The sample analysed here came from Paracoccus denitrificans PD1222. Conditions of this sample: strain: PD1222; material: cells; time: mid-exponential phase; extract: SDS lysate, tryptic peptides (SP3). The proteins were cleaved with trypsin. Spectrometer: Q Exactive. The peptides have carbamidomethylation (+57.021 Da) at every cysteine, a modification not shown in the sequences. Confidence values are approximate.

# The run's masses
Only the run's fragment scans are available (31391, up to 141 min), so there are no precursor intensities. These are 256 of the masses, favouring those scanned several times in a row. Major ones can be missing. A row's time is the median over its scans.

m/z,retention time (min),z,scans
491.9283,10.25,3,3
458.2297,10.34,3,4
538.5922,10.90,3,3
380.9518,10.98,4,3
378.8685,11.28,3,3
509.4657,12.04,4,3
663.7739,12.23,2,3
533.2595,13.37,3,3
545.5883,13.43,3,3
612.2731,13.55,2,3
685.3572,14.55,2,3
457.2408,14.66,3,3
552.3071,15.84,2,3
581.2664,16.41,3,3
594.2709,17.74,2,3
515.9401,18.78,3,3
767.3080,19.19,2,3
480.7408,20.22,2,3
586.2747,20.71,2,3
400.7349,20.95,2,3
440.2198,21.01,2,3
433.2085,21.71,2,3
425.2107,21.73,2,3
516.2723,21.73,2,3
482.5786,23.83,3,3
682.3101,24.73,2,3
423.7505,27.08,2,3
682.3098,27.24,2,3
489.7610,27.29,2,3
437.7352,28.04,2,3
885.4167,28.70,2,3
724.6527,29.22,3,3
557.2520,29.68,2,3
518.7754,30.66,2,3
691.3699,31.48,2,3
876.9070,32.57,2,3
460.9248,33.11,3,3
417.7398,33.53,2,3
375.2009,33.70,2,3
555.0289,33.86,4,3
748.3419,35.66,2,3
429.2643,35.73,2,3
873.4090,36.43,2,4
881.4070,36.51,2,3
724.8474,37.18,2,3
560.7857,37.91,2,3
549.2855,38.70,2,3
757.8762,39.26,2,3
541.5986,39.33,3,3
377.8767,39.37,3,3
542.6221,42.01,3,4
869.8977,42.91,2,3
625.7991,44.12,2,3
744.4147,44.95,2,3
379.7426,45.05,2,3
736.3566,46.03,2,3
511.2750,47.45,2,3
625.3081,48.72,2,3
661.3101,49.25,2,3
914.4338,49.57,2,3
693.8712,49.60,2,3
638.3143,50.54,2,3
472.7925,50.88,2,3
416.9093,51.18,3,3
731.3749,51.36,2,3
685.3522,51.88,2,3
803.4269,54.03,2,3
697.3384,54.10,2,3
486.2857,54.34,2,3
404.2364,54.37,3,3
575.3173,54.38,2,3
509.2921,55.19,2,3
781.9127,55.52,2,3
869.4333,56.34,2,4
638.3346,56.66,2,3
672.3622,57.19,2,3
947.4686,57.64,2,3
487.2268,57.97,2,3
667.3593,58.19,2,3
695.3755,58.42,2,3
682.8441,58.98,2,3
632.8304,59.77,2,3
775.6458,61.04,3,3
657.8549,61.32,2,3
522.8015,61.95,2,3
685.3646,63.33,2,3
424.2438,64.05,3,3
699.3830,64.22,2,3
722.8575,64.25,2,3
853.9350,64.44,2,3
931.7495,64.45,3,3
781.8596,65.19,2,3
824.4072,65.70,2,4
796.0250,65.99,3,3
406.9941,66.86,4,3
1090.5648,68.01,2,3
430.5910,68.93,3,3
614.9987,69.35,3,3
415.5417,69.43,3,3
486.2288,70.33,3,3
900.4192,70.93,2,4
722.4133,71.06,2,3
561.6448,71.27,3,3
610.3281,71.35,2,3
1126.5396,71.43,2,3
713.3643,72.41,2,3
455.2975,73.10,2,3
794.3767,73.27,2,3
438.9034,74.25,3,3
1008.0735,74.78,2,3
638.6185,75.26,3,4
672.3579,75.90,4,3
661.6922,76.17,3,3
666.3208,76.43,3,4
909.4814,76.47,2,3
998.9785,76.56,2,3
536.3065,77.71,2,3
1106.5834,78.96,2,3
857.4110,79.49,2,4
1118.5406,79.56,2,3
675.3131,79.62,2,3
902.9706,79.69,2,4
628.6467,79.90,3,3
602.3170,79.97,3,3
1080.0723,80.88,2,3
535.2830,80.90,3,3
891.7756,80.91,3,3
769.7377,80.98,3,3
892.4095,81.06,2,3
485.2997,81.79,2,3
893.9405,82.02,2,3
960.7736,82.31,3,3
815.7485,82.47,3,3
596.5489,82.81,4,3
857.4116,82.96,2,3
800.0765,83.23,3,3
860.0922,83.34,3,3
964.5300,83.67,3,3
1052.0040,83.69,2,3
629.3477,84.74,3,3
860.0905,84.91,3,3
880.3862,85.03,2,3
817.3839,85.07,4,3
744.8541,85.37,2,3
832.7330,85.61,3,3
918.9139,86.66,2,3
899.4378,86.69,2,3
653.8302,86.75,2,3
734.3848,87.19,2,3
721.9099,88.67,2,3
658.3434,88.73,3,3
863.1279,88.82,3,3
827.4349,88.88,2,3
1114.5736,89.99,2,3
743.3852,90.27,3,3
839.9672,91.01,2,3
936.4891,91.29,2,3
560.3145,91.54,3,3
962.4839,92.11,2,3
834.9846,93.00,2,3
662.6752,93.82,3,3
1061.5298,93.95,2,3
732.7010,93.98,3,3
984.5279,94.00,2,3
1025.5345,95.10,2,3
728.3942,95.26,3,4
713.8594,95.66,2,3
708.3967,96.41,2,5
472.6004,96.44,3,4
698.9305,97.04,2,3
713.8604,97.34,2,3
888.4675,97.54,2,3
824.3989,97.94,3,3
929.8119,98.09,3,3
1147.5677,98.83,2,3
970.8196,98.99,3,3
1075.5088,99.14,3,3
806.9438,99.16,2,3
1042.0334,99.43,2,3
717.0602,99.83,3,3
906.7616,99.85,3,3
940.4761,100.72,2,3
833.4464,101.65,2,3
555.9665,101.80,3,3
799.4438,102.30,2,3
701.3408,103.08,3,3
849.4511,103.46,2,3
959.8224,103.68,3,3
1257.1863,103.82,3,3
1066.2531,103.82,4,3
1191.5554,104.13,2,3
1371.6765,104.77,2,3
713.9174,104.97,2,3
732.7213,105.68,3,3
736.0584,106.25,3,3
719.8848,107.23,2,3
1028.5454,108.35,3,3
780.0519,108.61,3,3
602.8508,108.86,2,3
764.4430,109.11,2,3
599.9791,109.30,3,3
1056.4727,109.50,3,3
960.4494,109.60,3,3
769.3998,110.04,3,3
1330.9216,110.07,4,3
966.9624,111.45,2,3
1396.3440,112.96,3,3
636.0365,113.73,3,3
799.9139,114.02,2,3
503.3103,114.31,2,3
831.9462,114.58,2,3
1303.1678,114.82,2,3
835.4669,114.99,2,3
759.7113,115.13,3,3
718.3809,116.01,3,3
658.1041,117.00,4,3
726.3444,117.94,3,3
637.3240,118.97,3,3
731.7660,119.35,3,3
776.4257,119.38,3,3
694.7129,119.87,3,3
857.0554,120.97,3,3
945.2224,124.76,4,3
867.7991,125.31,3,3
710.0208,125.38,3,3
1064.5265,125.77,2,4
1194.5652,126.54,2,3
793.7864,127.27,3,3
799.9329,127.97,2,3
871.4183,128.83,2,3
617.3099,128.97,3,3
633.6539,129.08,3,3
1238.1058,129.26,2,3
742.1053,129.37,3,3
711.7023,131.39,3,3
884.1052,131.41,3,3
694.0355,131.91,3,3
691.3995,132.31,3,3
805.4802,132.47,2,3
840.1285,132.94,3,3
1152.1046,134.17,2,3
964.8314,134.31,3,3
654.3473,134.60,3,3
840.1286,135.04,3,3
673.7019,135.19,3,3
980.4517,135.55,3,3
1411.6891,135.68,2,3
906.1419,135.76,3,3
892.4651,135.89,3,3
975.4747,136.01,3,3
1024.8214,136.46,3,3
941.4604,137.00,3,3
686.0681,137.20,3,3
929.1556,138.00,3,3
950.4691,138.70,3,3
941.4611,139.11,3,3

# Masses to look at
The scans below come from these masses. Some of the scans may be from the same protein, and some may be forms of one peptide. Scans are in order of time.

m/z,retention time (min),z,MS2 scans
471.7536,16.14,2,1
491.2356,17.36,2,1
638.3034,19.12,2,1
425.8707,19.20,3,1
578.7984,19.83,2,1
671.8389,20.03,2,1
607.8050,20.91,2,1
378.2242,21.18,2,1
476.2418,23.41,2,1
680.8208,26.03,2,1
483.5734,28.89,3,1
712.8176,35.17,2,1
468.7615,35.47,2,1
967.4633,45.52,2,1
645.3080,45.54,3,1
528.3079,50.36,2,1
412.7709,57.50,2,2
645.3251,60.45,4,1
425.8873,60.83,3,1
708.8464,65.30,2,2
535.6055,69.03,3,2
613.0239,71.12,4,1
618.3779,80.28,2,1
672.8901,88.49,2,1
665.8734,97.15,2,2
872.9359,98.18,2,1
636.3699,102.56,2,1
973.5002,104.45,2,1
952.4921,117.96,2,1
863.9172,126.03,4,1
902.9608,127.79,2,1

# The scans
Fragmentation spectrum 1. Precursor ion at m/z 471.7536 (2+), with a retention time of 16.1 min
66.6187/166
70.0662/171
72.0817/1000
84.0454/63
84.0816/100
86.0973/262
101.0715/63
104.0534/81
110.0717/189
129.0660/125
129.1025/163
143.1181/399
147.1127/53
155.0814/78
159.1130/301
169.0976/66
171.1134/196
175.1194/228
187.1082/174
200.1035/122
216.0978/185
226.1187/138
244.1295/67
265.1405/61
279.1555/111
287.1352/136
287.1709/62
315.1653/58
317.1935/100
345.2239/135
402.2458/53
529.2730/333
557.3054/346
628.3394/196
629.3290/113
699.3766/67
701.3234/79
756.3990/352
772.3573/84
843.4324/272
Peak identities:
70.0662  Imm-P
72.0817  Imm-V
101.0715  GA-CO internal
129.0660  GA internal
143.1181  VA-CO internal
159.1130  a2
169.0976  b2-H2O
171.1134  VA internal
175.1194  y1
187.1082  b2
200.1035  GAA internal
216.0978  SGA internal
226.1187  b3-H2O
244.1295  b3
279.1555  y5(2+)
287.1352  SGAA internal
287.1709  a4
315.1653  b4
345.2239  y3
557.3054  y5
628.3394  y6
699.3766  y7
756.3990  y8
843.4324  y9
Peptide call: VSGAAPDVAR
Assignment confidence: high
From: Hydroxyectoine-binding protein / ectoine-binding protein (Pden_0281, A1AYQ1)

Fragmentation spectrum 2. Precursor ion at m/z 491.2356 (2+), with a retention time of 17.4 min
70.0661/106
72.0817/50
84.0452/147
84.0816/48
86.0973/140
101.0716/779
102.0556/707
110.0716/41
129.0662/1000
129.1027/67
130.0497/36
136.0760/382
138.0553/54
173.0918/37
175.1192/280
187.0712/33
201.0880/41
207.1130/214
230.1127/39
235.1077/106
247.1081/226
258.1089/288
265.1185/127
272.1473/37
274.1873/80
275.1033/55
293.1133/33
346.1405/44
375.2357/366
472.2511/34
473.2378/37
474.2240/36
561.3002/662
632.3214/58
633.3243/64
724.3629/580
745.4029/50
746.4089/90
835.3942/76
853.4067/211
Peak identities:
72.0817  Imm-V
84.0452  Imm-E-H2O
101.0716  a2
102.0556  Imm-E
129.0662  b2
136.0760  Imm-Y
173.0918  AE-CO internal
175.1192  y1
187.0712  AD internal
201.0880  AE internal
207.1130  YA-CO internal
230.1127  a3
235.1077  YA internal
258.1089  b3
265.1185  EY-CO internal
272.1473  y5-H2O(2+)
274.1873  y2
275.1033  EY-H2O internal
293.1133  EY internal
375.2357  y3
472.2511  y4-H2O
473.2378  y4-NH3
561.3002  y5
724.3629  y6
835.3942  y7-H2O
853.4067  y7
Peptide call: GAEYADTVR
Assignment confidence: high
From: DUF883 domain-containing protein (Pden_1394, A1B1V1)

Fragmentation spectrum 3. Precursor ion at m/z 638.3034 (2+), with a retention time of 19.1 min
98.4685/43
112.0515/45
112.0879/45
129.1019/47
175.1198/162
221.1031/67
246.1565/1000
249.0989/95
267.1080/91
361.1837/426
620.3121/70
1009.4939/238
Peak identities:
112.0879  Imm-R-NH3
175.1198  y1
246.1565  y2
249.0989  b2-H2O
267.1080  b2
1009.4939  y9
Peptide call: EHGAELYETAR
Assignment confidence: fairly high
From: DUF883 domain-containing protein (Pden_1394, A1B1V1)

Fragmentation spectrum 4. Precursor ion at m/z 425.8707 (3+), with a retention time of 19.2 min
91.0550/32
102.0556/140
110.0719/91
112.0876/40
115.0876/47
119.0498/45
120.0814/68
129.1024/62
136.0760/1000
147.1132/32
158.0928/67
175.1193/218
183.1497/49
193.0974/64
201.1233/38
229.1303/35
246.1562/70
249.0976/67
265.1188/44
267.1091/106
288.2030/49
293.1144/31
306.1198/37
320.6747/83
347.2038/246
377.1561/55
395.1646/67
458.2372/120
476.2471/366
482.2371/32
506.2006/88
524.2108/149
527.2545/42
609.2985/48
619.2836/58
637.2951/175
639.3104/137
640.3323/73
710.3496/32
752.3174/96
The same neutral mass as scan 3, in a different charge state and at about the same time. Recurring here: scan 3's b2, y1 and y2.
Peak identities:
102.0556  a1
110.0719  Imm-H
112.0876  Imm-R-NH3
136.0760  Imm-Y
158.0928  y1-NH3
175.1193  y1
229.1303  y2-NH3
246.1562  y2
249.0976  b2-H2O
265.1188  YE-CO internal
267.1091  b2
293.1144  YE internal
306.1198  b3-H2O
347.2038  y3
377.1561  b4-H2O
395.1646  b4
458.2372  y4-H2O
476.2471  y4
506.2006  b5-H2O
524.2108  b5
609.2985  a6
619.2836  b6-H2O
637.2951  b6
639.3104  y5
Peptide call: EHGAELYETAR
Assignment confidence: high
From: DUF883 domain-containing protein (Pden_1394, A1B1V1)

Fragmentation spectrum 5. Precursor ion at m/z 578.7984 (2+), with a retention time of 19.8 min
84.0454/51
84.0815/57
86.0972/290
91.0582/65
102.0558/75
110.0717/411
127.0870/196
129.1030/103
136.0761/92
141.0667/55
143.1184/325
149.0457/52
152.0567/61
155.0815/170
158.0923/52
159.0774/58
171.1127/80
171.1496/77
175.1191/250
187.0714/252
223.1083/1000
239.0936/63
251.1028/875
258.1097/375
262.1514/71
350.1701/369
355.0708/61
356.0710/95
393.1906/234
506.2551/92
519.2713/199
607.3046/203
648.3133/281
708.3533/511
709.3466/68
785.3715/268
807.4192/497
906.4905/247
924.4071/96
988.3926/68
Peak identities:
84.0815  Imm-K-NH3
129.1030  y1-H2O
136.0761  Imm-Y
141.0667  TG-H2O internal
159.0774  TG internal
223.1083  a2
251.1028  b2
350.1701  b3
506.2551  y6
607.3046  y7
708.3533  b7
807.4192  y9
906.4905  y10
Peptide call: SYVVTTGTGSGK
Assignment confidence: fairly high
From: DEAD/DEAH box helicase domain protein (Pden_1527, A1B283)
Likely co-fragmented peptide: GEALHEACLR/2 at m/z 578.28, with y1 175.1191, b2 187.0714, b3 258.1097, y4 519.2713, y5 648.3133, y6 785.3715

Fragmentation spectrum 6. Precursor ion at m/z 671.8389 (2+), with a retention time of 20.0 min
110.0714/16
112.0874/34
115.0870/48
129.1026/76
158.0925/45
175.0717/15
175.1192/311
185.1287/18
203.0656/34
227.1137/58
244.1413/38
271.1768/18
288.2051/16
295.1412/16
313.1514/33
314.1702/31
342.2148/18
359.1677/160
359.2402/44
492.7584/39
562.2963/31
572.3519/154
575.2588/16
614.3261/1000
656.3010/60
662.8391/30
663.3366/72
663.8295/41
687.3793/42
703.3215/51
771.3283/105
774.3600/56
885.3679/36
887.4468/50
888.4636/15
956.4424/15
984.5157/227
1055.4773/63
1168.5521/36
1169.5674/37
Peak identities:
112.0874  Imm-R-NH3
158.0925  y1-NH3
175.0717  a2
175.1192  y1
185.1287  AI internal
203.0656  b2
244.1413  SR internal
271.1768  y2-NH3
288.2051  y2
342.2148  y3-NH3
359.1677  b3
359.2402  y3
492.7584  y9(2+)
562.2963  y10-NH3(2+)
572.3519  y5
614.3261  y11(2+)
656.3010  b6
662.8391  p-H2O(2+)
687.3793  y6
771.3283  b7
885.3679  b8
984.5157  y9
1055.4773  b10
1168.5521  b11
Peptide call: DSRPAEDNVAIR
Assignment confidence: high
From: Transcriptional repressor NrdR (nrdR, A1B2B8)

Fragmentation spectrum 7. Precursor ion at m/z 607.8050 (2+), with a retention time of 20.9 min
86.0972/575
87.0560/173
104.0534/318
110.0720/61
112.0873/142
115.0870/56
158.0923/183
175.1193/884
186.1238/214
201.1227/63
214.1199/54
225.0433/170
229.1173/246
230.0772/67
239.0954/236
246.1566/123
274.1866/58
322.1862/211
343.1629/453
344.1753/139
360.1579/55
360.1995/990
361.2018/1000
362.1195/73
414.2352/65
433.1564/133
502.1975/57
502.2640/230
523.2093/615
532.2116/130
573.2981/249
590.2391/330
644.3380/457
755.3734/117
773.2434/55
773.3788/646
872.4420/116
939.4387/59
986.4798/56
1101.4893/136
Peak identities:
86.0972  Imm-L/I
87.0560  Imm-N
112.0873  Imm-R-NH3
158.0923  y1-NH3
175.1193  y1
186.1238  NV-CO internal
201.1227  a2
214.1199  NV internal
229.1173  b2
230.0772  DN internal
343.1629  b3
502.2640  y4
573.2981  y5
644.3380  y6
755.3734  y7-H2O
773.3788  y7
872.4420  y8
986.4798  y9
Peptide call: IDNVEAAPTER
Assignment confidence: high
From: DEAD/DEAH box helicase domain protein (Pden_1527, A1B283)

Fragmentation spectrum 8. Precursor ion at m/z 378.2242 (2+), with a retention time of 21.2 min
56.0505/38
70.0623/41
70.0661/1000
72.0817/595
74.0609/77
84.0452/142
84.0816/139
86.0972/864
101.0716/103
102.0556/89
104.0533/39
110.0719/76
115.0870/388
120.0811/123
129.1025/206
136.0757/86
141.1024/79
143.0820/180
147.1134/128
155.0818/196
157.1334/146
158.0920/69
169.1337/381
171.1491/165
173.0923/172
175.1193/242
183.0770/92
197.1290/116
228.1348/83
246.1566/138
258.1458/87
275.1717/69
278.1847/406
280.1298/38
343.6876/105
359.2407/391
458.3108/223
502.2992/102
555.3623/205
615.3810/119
Peak identities:
70.0661  Imm-P
72.0817  Imm-V
84.0452  Imm-E-H2O
86.0972  Imm-L/I
102.0556  a1
158.0920  y1-NH3
169.1337  PV-CO internal
173.0923  a2
175.1193  y1
183.0770  b2-H2O
197.1290  PV internal
246.1566  y2
278.1847  y5(2+)
280.1298  b3-H2O
359.2407  y3
458.3108  y4
555.3623  y5
Peptide call: EAPVLAR
Assignment confidence: high
From: GTP cyclohydrolase-2 (ribA, A1B4M1)

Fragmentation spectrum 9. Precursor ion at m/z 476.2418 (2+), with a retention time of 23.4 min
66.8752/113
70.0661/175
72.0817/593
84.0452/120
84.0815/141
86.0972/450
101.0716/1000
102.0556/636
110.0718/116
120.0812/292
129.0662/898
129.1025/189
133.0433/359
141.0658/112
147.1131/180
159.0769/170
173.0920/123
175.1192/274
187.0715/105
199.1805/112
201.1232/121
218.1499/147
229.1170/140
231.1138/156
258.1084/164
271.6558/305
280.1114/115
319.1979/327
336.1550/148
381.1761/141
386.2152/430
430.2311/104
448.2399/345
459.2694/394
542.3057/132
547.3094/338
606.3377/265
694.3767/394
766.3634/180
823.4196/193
Peak identities:
72.0817  Imm-V
84.0452  Imm-E-H2O
84.0815  Imm-K-NH3
101.0716  a2
102.0556  Imm-E
120.0812  Imm-F
129.0662  b2
129.1025  y1-H2O
147.1131  y1
173.0920  TA internal
201.1232  y2-NH3
218.1499  y2
229.1170  VE internal
258.1084  b3
319.1979  y3
430.2311  y4-H2O
448.2399  y4
547.3094  y5
694.3767  y6
823.4196  y7
Peptide call: GAEFVETAK
Assignment confidence: high
From: DUF883 domain-containing protein (Pden_1394, A1B1V1)

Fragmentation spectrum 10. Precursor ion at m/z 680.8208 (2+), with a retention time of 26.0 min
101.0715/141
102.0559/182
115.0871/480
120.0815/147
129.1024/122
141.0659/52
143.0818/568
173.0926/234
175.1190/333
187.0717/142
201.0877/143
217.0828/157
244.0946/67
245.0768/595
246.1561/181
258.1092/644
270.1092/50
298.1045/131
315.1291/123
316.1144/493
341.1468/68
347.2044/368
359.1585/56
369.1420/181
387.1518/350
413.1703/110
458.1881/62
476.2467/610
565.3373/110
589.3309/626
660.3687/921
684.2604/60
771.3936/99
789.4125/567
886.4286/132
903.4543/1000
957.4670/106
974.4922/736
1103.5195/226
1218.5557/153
Peak identities:
102.0559  Imm-E
115.0871  a2
143.0818  b2
173.0926  TA internal
175.1190  y1
187.0717  AD internal
201.0877  EA internal
217.0828  DE-CO internal
244.0946  NE internal
245.0768  DE internal
246.1561  y2
258.1092  b3
298.1045  ADE-H2O internal
315.1291  EAN internal
316.1144  ADE internal
347.2044  y3
359.1585  a4
369.1420  b4-H2O
387.1518  b4
458.1881  b5
476.2467  y4
589.3309  y5
660.3687  y6
771.3936  y7-H2O
789.4125  y7
886.4286  y8-NH3
903.4543  y8
957.4670  y9-NH3
974.4922  y9
1218.5557  y11
Peptide call: AADEANEALETAR
Assignment confidence: high
From: DUF883 domain-containing protein (Pden_1394, A1B1V1)

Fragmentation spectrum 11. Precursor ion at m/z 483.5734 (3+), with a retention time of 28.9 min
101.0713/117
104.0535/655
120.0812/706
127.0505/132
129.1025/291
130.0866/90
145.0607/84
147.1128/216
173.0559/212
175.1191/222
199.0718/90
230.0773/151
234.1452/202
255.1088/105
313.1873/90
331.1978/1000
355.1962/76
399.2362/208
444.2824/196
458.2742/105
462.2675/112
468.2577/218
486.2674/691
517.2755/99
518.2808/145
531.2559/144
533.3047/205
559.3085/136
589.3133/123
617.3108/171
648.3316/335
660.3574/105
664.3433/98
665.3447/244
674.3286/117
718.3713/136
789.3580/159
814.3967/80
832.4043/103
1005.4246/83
Peak identities:
104.0535  Imm-M
129.1025  y1-H2O
130.0866  y1-NH3
145.0607  GD-CO internal
147.1128  y1
173.0559  GD internal
234.1452  y2
313.1873  y3-H2O
331.1978  y3
399.2362  b3
444.2824  y4
458.2742  a4
468.2577  b4-H2O
486.2674  b4
559.3085  y5
589.3133  a5
617.3108  b5
660.3574  y6
674.3286  b6
789.3580  b7
814.3967  y8-H2O
832.4043  y8
1005.4246  b9
Peptide call: RLESMGDTDIPSK
Assignment confidence: high
From: Transcriptional repressor NrdR (nrdR, A1B2B8)

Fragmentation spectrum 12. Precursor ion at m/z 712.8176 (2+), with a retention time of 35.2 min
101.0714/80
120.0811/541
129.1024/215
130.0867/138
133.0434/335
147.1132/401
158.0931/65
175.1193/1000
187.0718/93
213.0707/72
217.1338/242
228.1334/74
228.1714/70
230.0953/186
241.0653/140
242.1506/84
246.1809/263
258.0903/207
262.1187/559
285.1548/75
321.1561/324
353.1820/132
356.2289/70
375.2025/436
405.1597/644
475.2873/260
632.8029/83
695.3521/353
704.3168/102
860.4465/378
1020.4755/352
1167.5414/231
Peak identities:
101.0714  Imm-Q
120.0811  Imm-F
129.1024  y1-H2O
130.0867  y1-NH3
133.0434  a1
147.1132  y1
228.1334  QV internal
228.1714  y2-H2O
230.0953  a2
246.1809  y2
258.0903  b2
356.2289  y3-H2O
405.1597  b3
475.2873  y4
632.8029  y11(2+)
860.4465  y8
1020.4755  y9
1167.5414  y10
Peptide call: CPFCGNVDTQVK
Assignment confidence: high
From: Transcriptional repressor NrdR (nrdR, A1B2B8)

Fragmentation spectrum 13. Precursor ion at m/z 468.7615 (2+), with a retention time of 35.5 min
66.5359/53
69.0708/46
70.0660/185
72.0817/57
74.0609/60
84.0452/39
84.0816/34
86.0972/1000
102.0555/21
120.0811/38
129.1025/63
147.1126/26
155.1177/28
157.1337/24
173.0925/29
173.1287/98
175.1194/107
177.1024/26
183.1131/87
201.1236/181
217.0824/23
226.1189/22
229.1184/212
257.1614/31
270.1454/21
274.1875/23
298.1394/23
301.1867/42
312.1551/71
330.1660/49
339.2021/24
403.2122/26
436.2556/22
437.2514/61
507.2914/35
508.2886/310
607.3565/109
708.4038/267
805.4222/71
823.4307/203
Peak identities:
72.0817  Imm-V
74.0609  Imm-T
86.0972  Imm-L/I
175.1194  y1
201.1236  a2
217.0824  DT internal
229.1184  b2
257.1614  y2-NH3
274.1875  y2
312.1551  b3-H2O
330.1660  b3
403.2122  y7-H2O(2+)
437.2514  y3
508.2886  y4
607.3565  y5
708.4038  y6
805.4222  y7-H2O
823.4307  y7
Peptide call: IDTVAYVR
Assignment confidence: high
From: Transcriptional repressor NrdR (nrdR, A1B2B8)

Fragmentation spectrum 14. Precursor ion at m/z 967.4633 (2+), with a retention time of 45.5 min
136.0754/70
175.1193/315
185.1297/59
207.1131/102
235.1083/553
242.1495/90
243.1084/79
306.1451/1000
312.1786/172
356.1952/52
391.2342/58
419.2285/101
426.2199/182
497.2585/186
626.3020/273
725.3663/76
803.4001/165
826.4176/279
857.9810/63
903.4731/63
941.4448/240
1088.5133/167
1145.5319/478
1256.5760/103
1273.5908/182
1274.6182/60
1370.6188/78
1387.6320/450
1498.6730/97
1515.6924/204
Peak identities:
136.0754  Imm-Y
175.1193  y1
185.1297  AL internal
207.1131  a2
235.1083  b2
242.1495  LQ internal
243.1084  QN internal
306.1451  b3
312.1786  y2
356.1952  LQN internal
391.2342  a4
419.2285  b4
426.2199  y3
497.2585  y4
626.3020  y5
725.3663  y6
826.4176  y7
941.4448  y8
1088.5133  y9
1145.5319  y10
1256.5760  y11-NH3
1273.5908  y11
1370.6188  y12-NH3
1387.6320  y12
1498.6730  y13-NH3
1515.6924  y13
Peptide call: AYALQNQGFDTVEANHR
Assignment confidence: high
From: GTP cyclohydrolase-2 (ribA, A1B4M1)

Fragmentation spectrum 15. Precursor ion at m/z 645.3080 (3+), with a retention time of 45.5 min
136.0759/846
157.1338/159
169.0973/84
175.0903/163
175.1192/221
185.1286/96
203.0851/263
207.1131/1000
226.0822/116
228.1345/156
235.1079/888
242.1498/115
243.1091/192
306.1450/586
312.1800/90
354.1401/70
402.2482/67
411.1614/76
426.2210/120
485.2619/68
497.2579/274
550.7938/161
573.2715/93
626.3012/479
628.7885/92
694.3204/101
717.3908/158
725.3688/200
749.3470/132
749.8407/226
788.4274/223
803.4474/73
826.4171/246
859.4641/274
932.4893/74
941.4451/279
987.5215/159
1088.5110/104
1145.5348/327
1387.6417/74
Same neutral mass as scan 14, at another charge and at about the same time. Recurring here: that scan's y4, y5, y6, y7, y8, y9, y10 and y12.
Peak identities:
136.0759  Imm-Y
157.1338  AL-CO internal
175.1192  y1
185.1286  AL internal
207.1131  a2
235.1079  b2
242.1498  LQ internal
243.1091  QN internal
306.1450  b3
312.1800  y2
426.2210  y3
497.2579  y4
573.2715  y10(2+)
626.3012  y5
628.7885  y11-NH3(2+)
694.3204  y12(2+)
725.3688  y6
749.3470  y13-H2O(2+)
749.8407  y13-NH3(2+)
826.4171  y7
941.4451  y8
1088.5110  y9
1145.5348  y10
1387.6417  y12
Peptide call: AYALQNQGFDTVEANHR
Assignment confidence: high
From: GTP cyclohydrolase-2 (ribA, A1B4M1)
Likely co-fragmented peptide: AMVQAASEVVAGR/2 at m/z 644.84, with b2 203.0851, y4 402.2482, y7 717.3908, y8 788.4274, y9 859.4641, y10 987.5215

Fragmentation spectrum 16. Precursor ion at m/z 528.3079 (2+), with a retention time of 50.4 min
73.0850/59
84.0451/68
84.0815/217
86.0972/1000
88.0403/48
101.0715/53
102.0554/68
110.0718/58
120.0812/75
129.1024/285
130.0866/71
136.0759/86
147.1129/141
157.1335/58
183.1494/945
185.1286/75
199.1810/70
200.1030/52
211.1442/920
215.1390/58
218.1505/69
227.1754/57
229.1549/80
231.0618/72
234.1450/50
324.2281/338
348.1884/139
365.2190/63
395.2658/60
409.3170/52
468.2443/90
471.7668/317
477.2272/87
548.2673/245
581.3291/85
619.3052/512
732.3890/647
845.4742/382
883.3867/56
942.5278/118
Peak identities:
84.0451  Imm-E-H2O
84.0815  Imm-K-NH3
86.0972  Imm-L/I
102.0554  Imm-E
129.1024  y1-H2O
130.0866  y1-NH3
147.1129  y1
157.1335  LA-CO internal
183.1494  a2
185.1286  LA internal
199.1810  LL-CO internal
211.1442  b2
227.1754  LL internal
234.1450  y2
324.2281  b3
348.1884  y3
395.2658  PLLA internal
471.7668  y9(2+)
477.2272  y4
548.2673  y5
619.3052  y6
732.3890  y7
845.4742  y8
942.5278  y9
Peptide call: LPLLAAENSK
Assignment confidence: high
From: GTP cyclohydrolase-2 (ribA, A1B4M1)

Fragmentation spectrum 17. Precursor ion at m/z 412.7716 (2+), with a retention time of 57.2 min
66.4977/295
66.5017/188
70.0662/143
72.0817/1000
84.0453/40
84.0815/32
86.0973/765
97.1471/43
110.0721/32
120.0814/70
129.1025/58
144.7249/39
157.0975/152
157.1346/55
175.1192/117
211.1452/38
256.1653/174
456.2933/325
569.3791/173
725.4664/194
Peak identities:
70.0662  Imm-P
72.0817  Imm-V
86.0973  Imm-L/I
129.1025  a2
157.0975  b2
175.1192  y1
211.1452  LP internal
256.1653  b3
456.2933  y4
569.3791  y5
725.4664  y7
Peptide call: VGVLPAIR
Assignment confidence: fairly high

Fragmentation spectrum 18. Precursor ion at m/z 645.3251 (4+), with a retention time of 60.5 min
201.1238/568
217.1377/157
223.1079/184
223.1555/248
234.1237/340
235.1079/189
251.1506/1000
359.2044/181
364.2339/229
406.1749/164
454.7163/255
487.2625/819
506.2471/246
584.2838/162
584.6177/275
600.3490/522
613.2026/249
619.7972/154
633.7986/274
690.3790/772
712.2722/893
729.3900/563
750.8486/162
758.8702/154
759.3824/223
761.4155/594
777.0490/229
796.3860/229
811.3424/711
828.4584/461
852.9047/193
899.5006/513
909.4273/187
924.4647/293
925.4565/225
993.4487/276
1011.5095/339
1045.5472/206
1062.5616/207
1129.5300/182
Peak identities:
223.1555  a2
235.1079  YA internal
251.1506  b2
359.2044  y3
364.2339  b3
487.2625  y5
506.2471  b13(3+)
584.2838  b15(3+)
584.6177  b15(3+) M+1
600.3490  y6
729.3900  y7
758.8702  b13(2+)
828.4584  y8
899.5006  y9
925.4565  b16(2+)
1062.5616  y10
Peptide call: LHIFRPDNGEAEHYAVEIGAPSR
Assignment confidence: fairly high
From: GTP cyclohydrolase-2 (ribA, A1B4M1)

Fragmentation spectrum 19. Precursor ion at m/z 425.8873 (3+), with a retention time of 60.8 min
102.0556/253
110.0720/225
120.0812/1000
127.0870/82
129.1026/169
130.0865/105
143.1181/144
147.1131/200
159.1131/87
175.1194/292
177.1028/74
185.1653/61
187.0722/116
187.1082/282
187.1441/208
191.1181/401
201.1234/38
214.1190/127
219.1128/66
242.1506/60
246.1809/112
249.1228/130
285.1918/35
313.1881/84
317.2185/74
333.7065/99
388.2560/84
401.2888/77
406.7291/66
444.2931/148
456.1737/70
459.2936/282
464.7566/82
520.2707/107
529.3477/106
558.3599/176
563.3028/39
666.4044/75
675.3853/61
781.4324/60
Peak identities:
102.0556  Imm-E
110.0720  Imm-H
120.0812  Imm-F
175.1194  y1
191.1181  a2
219.1128  b2
242.1506  QL internal
333.7065  y5(2+)
401.2888  y3
464.7566  y7(2+)
520.2707  y8-H2O(2+)
529.3477  y4
666.4044  y5
781.4324  y6
Peptide call: AFEFDHQLIR
Assignment confidence: high
From: DEAD/DEAH box helicase domain protein (Pden_1527, A1B283)
Likely co-fragmented peptide: ESAGEELVAAAVK/3 at m/z 425.23, with y1 147.1131, y2 246.1809, y3 317.2185, y4 388.2560, y5 459.2936, y6 558.3599

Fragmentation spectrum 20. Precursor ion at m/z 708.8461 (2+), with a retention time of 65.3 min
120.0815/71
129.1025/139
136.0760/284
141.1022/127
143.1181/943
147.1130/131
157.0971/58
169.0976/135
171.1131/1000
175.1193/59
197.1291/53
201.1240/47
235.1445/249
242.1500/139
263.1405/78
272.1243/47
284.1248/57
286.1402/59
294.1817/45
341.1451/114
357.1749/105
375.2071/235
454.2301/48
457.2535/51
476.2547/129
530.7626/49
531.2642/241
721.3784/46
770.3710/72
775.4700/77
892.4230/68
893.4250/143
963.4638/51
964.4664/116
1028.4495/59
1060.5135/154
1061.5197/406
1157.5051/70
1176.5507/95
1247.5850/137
Peak identities:
129.1025  y1-H2O
141.1022  PA-CO internal
143.1181  a2
147.1130  y1
169.0976  PA internal
171.1131  b2
242.1500  b3
284.1248  ADP internal
286.1402  VAD internal
341.1451  DPAG internal
357.1749  b4
375.2071  y3
454.2301  b5
476.2547  y4
530.7626  y10(2+)
892.4230  y8
963.4638  y9
1060.5135  y10
Peptide call: AVADPAGDLMTPMK
Assignment confidence: high
From: GTP cyclohydrolase-2 (ribA, A1B4M1)

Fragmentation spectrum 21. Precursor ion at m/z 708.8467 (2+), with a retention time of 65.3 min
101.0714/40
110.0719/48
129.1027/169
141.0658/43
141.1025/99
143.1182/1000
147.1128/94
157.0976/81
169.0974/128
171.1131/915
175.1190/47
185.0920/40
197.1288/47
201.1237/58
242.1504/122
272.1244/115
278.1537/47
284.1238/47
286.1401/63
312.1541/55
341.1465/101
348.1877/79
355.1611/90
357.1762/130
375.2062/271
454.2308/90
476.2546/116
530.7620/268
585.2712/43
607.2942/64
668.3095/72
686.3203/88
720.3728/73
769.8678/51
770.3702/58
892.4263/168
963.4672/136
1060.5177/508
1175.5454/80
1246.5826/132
The same precursor as scan 20 and at about the same time. The peaks in common include scan 20's b5, y1, y3, y4, y8, y9, y10 and y10(2+).
Peak identities:
129.1027  y1-H2O
141.1025  PA-CO internal
143.1182  a2
147.1128  y1
169.0974  PA internal
171.1131  b2
242.1504  b3
278.1537  y2
284.1238  ADP internal
286.1401  VAD internal
341.1465  DPAG internal
355.1611  ADPA internal
357.1762  b4
375.2062  y3
454.2308  b5
476.2546  y4
530.7620  y10(2+)
585.2712  PAGDLM internal
607.2942  y5
720.3728  y6
892.4263  y8
963.4672  y9
1060.5177  y10
1175.5454  y11
1246.5826  y12
Peptide call: AVADPAGDLMTPMK
Assignment confidence: high
From: GTP cyclohydrolase-2 (ribA, A1B4M1)

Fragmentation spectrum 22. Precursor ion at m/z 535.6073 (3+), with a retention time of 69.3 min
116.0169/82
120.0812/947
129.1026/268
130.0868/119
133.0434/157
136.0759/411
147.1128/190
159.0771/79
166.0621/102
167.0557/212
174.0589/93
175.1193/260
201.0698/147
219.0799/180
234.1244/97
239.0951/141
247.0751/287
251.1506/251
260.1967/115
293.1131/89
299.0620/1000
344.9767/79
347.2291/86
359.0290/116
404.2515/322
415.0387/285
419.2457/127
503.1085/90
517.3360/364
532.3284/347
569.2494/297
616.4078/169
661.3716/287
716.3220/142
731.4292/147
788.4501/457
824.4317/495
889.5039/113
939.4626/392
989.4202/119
Peak identities:
120.0812  Imm-F
129.1026  y1-H2O
130.0868  y1-NH3
133.0434  Imm-C(cam)
147.1128  y1
251.1506  b2
260.1967  y2
347.2291  y3
404.2515  y4
517.3360  y5
569.2494  b5
616.4078  y6
716.3220  b6
731.4292  y7
788.4501  y8
889.5039  y9
989.4202  b9
Peptide call: LHSACFTGDVLGSLK
Assignment confidence: high
From: GTP cyclohydrolase-2 (ribA, A1B4M1)
Likely co-fragmented peptide: MDYELMIR/2 at m/z 535.76, with y1 175.1193, b2 247.0751, y3 419.2457, y4 532.3284, y5 661.3716, y6 824.4317, y7 939.4626

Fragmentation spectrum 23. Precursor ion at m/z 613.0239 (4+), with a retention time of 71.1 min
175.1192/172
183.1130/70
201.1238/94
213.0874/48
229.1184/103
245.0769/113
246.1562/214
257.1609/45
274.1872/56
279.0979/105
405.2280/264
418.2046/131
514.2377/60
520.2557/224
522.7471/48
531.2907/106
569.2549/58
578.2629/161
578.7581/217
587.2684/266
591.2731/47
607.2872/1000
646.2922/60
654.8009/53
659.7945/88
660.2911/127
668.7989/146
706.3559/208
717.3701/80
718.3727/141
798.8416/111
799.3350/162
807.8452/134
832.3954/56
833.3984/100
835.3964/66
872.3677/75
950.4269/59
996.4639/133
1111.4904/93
Peak identities:
175.1192  y1
201.1238  EV-CO internal
229.1184  EV internal
245.0769  DE internal
257.1609  y2-NH3
274.1872  y2
279.0979  YD internal
405.2280  y3
418.2046  y7(2+)
514.2377  b10-NH3(2+)
520.2557  y4
522.7471  b10(2+)
578.2629  b11-H2O(2+)
578.7581  b11-NH3(2+)
587.2684  b11(2+)
607.2872  y5
659.7945  b12-H2O(2+)
660.2911  b12-NH3(2+)
668.7989  b12(2+)
706.3559  y6
798.8416  b14-H2O(2+)
799.3350  b14-NH3(2+)
807.8452  b14(2+)
835.3964  y7
872.3677  b15(2+)
950.4269  y8
Peptide call: QAHEVAAHAEEYYDEVSDMVR
Assignment confidence: high
From: DUF883 domain-containing protein (Pden_1394, A1B1V1)

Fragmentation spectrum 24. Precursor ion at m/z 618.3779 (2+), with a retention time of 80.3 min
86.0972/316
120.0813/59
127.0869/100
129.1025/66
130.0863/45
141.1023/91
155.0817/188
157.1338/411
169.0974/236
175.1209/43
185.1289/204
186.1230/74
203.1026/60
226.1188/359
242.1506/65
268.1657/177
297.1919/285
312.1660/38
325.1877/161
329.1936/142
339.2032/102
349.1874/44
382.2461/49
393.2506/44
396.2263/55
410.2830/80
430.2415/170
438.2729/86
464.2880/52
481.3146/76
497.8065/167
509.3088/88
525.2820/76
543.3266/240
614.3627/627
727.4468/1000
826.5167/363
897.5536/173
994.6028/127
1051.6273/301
Peak identities:
86.0972  Imm-L/I
127.0869  GP-CO internal
141.1023  PA-CO internal
155.0817  GP internal
157.1338  a2
169.0974  PA internal
175.1209  y1
185.1289  b2
226.1188  GPA internal
242.1506  b3
268.1657  LGP internal
312.1660  y3-NH3
325.1877  GPAV internal
329.1936  y3
339.2032  b4
430.2415  y4
481.3146  a6
497.8065  y10(2+)
509.3088  b6
543.3266  y5
614.3627  y6
727.4468  y7
826.5167  y8
897.5536  y9
994.6028  y10
1051.6273  y11
Peptide call: ALGPAVLAITGPR
Assignment confidence: high
From: GTP cyclohydrolase-2 (ribA, A1B4M1)

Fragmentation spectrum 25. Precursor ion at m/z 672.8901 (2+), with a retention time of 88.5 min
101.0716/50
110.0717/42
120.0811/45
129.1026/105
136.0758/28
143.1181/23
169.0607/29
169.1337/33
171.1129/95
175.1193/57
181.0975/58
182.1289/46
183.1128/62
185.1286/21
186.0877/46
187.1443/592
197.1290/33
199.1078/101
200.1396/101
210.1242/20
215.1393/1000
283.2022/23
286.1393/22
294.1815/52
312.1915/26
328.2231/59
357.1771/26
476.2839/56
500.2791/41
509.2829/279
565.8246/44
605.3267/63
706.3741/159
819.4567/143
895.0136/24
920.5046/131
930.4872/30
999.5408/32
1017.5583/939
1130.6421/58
Peak identities:
171.1129  PT-CO internal
175.1193  y1
181.0975  PT-H2O internal
187.1443  a2
197.1290  b2-H2O
199.1078  PT internal
215.1393  b2
294.1815  IPT-H2O internal
312.1915  IPT internal
328.2231  b3
476.2839  y4
500.2791  y9-H2O(2+)
509.2829  y9(2+)
565.8246  y10(2+)
605.3267  y5
706.3741  y6
819.4567  y7
920.5046  y8
999.5408  y9-H2O
1017.5583  y9
1130.6421  y10
Peptide call: TLIPTLTETLSR
Assignment confidence: high
From: GTP cyclohydrolase-2 (ribA, A1B4M1)

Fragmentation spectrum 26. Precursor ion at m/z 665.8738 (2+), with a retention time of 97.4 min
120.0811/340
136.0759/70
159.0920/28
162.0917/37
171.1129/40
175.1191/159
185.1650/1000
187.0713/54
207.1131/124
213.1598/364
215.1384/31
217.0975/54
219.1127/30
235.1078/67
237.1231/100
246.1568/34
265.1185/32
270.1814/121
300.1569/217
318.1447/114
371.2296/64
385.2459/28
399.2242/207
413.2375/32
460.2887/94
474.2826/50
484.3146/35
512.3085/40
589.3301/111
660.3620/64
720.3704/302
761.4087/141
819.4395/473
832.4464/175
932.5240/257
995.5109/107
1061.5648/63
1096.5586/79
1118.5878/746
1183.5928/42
Peak identities:
171.1129  IG internal
175.1191  y1
185.1650  a2
187.0713  GE internal
213.1598  b2
215.1384  TL internal
246.1568  y2
270.1814  b3
300.1569  IGE internal
371.2296  a4
399.2242  b4
413.2375  IGEI internal
460.2887  y4
484.3146  a5
512.3085  b5
589.3301  y5
720.3704  y6
819.4395  y7
932.5240  y8
1061.5648  y9
1118.5878  y10
Peptide call: VIGEIVMETLAR
Assignment confidence: high
From: Transcriptional repressor NrdR (nrdR, A1B2B8)
Likely co-fragmented peptide: FSTYATWWIR/2 at m/z 665.83, with b2 235.1078, y3 474.2826, y4 660.3620, y5 761.4087, y6 832.4464, y7 995.5109, y8 1096.5586, y9 1183.5928

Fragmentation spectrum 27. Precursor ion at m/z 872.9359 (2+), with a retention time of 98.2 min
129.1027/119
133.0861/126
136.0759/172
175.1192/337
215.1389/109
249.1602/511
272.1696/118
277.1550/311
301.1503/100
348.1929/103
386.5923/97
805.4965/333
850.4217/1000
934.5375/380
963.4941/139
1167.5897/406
Peak identities:
136.0759  Imm-Y
175.1192  y1
249.1602  a2
272.1696  y2
277.1550  b2
348.1929  b3
850.4217  y7
963.4941  y8
1167.5897  y10
Peptide call: YLATEGFLPGYNFPR
Assignment confidence: high
From: DEAD/DEAH box helicase domain protein (Pden_1527, A1B283)

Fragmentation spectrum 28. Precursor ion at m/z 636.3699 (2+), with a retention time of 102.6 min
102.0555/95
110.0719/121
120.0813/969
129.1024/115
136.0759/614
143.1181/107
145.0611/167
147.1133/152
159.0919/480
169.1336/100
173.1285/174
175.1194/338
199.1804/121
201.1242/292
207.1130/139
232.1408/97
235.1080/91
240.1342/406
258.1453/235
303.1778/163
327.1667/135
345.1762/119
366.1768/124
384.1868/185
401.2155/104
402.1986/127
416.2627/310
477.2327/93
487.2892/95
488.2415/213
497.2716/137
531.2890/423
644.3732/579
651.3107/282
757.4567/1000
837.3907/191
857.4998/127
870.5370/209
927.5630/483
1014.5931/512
Peak identities:
145.0611  b2
173.1285  SL-CO internal
175.1194  y1
201.1242  SL internal
232.1408  y2
240.1342  b3-H2O
258.1453  b3
303.1778  y3
327.1667  b4-H2O
345.1762  b4
384.1868  b5-H2O
402.1986  b5
416.2627  y4
497.2716  b6-H2O
531.2890  y5
644.3732  y6
757.4567  y7
870.5370  y8
927.5630  y9
1014.5931  y10
Peptide call: GSLSGILIDIAGR
Assignment confidence: high
From: Uncharacterized protein (Pden_2949, A1B689)
Likely co-fragmented peptide: YAELIYNGFWYSPER/3 at m/z 636.64, with b2 235.1080, y3 401.2155, b4 477.2327, y5 651.3107, y6 837.3907

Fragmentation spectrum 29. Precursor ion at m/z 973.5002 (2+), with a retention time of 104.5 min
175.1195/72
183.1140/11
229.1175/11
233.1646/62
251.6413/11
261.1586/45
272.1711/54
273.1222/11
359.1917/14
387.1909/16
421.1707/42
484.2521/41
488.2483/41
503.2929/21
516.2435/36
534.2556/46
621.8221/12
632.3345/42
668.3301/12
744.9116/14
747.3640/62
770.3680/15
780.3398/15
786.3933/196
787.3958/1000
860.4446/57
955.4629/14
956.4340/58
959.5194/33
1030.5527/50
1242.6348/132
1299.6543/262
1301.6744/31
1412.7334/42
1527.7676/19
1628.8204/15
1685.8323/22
Peak identities:
175.1195  y1
233.1646  a2
261.1586  b2
421.1707  FGTD internal
503.2929  y4
516.2435  b5-H2O
534.2556  b5
621.8221  y11(2+)
632.3345  y5
747.3640  y6
860.4446  y7
959.5194  y8
1030.5527  y9
1242.6348  y11
1299.6543  y12
1412.7334  y13
1527.7676  y14
1628.8204  y15
1685.8323  y16
Peptide call: LFGTDIGPDAVIDESLQR
Assignment confidence: high
From: DEAD/DEAH box helicase domain protein (Pden_1527, A1B283)

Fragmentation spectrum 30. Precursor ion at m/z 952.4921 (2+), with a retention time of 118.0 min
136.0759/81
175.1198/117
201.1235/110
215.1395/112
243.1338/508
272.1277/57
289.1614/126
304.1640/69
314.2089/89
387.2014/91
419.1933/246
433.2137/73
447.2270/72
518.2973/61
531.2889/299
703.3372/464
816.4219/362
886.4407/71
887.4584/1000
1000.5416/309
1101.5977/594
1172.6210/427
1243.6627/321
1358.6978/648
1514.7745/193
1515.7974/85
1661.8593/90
Peak identities:
175.1198  y1
215.1395  a2
243.1338  b2
289.1614  y3
304.1640  FGV internal
419.1933  FGVD internal
447.2270  b4
531.2889  y5
703.3372  y7
816.4219  y8
886.4407  b9-H2O
887.4584  y9
1000.5416  y10
1101.5977  y11
1172.6210  y12
1243.6627  y13
1358.6978  y14
1514.7745  y16
1661.8593  y17
Peptide call: IEFGVDAATIALGDLEGGR
Assignment confidence: high
From: Uncharacterized protein (Pden_2949, A1B689)

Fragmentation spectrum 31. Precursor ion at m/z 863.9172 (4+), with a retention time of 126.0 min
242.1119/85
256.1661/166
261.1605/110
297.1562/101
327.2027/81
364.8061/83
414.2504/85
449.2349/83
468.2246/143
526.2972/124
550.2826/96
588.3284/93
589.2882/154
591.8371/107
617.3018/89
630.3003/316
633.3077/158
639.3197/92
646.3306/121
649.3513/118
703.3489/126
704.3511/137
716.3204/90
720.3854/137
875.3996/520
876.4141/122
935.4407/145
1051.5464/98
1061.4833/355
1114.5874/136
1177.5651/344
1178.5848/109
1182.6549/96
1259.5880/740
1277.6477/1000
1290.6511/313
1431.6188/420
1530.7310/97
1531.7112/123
Peak identities:
261.1605  LF internal
468.2246  b9(2+)
588.3284  y4
589.2882  b11(2+)
630.3003  y10(2+)
633.3077  PSGMLF internal
703.3489  y5
716.3204  y12(2+)
875.3996  y7
935.4407  b9
1061.4833  y8
1177.5651  b11
1259.5880  y10
1290.6511  b12
1431.6188  y12
Peptide call: PGAWTDHGLLELPSGMLFVGDPTWGDDYHIR
Assignment confidence: fairly high
From: Uncharacterized protein (Pden_2949, A1B689)

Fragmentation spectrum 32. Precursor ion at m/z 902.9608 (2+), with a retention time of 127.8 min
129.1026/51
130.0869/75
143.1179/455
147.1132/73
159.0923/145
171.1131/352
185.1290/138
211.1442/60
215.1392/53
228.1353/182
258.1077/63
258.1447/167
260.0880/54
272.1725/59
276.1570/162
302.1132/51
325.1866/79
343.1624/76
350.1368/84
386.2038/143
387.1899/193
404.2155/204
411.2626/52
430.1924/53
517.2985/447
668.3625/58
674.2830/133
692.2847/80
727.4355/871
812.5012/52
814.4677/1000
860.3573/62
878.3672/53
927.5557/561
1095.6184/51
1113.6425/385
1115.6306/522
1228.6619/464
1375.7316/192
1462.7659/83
Peak identities:
129.1026  y1-H2O
130.0869  y1-NH3
143.1179  a2
147.1132  y1
159.0923  Imm-W
171.1131  b2
211.1442  PI internal
228.1353  b3
258.1077  QE internal
258.1447  y2-H2O
260.0880  GDS internal
276.1570  y2
302.1132  DW internal
343.1624  b4
350.1368  DSF internal
386.2038  y3-H2O
387.1899  y3-NH3
404.2155  y3
411.2626  LSPI internal
430.1924  b5
517.2985  y4
674.2830  b7-H2O
692.2847  b7
727.4355  y6
814.4677  y7
860.3573  b8-H2O
878.3672  b8
927.5557  y8
1095.6184  y9-H2O
1113.6425  y9
1228.6619  y10
1375.7316  y11
1462.7659  y12
Peptide call: GLGDSFDWLSPILQEK
Assignment confidence: high
From: Uncharacterized protein (Pden_2949, A1B689)

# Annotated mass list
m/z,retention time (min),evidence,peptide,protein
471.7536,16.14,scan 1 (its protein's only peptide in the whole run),VSGAAPDVAR,Hydroxyectoine-binding protein / ectoine-binding protein (A1AYQ1) (rests on one peptide)
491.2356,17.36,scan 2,GAEYADTVR,DUF883 domain-containing protein (A1B1V1)
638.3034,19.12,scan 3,EHGAELYETAR,DUF883 domain-containing protein (A1B1V1)
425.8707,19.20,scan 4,EHGAELYETAR,DUF883 domain-containing protein (A1B1V1)
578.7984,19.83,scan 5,SYVVTTGTGSGK,DEAD/DEAH box helicase domain protein (A1B283)
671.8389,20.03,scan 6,DSRPAEDNVAIR,nrdR
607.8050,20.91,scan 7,IDNVEAAPTER,DEAD/DEAH box helicase domain protein (A1B283)
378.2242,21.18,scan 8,EAPVLAR,ribA
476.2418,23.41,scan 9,GAEFVETAK,DUF883 domain-containing protein (A1B1V1)
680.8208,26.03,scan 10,AADEANEALETAR,DUF883 domain-containing protein (A1B1V1)
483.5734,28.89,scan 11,RLESMGDTDIPSK,nrdR
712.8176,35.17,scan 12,CPFCGNVDTQVK,nrdR
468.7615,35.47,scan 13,IDTVAYVR,nrdR
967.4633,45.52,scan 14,AYALQNQGFDTVEANHR,ribA
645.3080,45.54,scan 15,AYALQNQGFDTVEANHR,ribA
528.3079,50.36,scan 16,LPLLAAENSK,ribA
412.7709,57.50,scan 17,VGVLPAIR,-
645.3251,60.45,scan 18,LHIFRPDNGEAEHYAVEIGAPSR,ribA
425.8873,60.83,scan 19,AFEFDHQLIR,DEAD/DEAH box helicase domain protein (A1B283)
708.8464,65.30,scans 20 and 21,AVADPAGDLMTPMK,ribA
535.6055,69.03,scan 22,LHSACFTGDVLGSLK,ribA
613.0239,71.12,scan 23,QAHEVAAHAEEYYDEVSDMVR,DUF883 domain-containing protein (A1B1V1)
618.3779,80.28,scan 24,ALGPAVLAITGPR,ribA
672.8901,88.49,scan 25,TLIPTLTETLSR,ribA
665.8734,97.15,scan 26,VIGEIVMETLAR,nrdR
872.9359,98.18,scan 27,YLATEGFLPGYNFPR,DEAD/DEAH box helicase domain protein (A1B283)
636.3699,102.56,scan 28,GSLSGILIDIAGR,Uncharacterized protein (A1B689)
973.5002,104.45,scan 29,LFGTDIGPDAVIDESLQR,DEAD/DEAH box helicase domain protein (A1B283)
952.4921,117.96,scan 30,IEFGVDAATIALGDLEGGR,Uncharacterized protein (A1B689)
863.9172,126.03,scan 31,PGAWTDHGLLELPSGMLFVGDPTWGDDYHIR,Uncharacterized protein (A1B689)
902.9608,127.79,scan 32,GLGDSFDWLSPILQEK,Uncharacterized protein (A1B689)

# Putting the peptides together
- Scans 2, 3, 4, 9, 10 and 23: 5 peptides of DUF883 domain-containing protein (Pden_1394, A1B1V1). These scans cover residues 29-52, 55-63, 66-74 and 98-118 of its 142 residues.
- Scans 5, 7, 19, 27 and 29: 5 peptides of DEAD/DEAH box helicase domain protein (Pden_1527, A1B283). These scans cover residues 3-12, 102-113, 289-306, 1247-1261 and 1362-1372 of its 1725 residues.
- Scans 6, 11, 12, 13 and 26: 5 peptides of Transcriptional repressor NrdR (nrdR, A1B2B8). These scans cover residues 3-26 and 94-126 of its 154 residues.
- Scans 8, 14, 15, 16, 18, 20, 21, 22, 24 and 25: 8 peptides of GTP cyclohydrolase-2 (ribA, A1B4M1). These scans cover residues 2-13, 47-59, 88-101, 169-223 and 263-279 of its 353 residues.
- Scans 28, 30, 31 and 32: 4 peptides of Uncharacterized protein (Pden_2949, A1B689). These scans cover residues 40-70, 111-129, 142-157 and 194-206 of its 221 residues.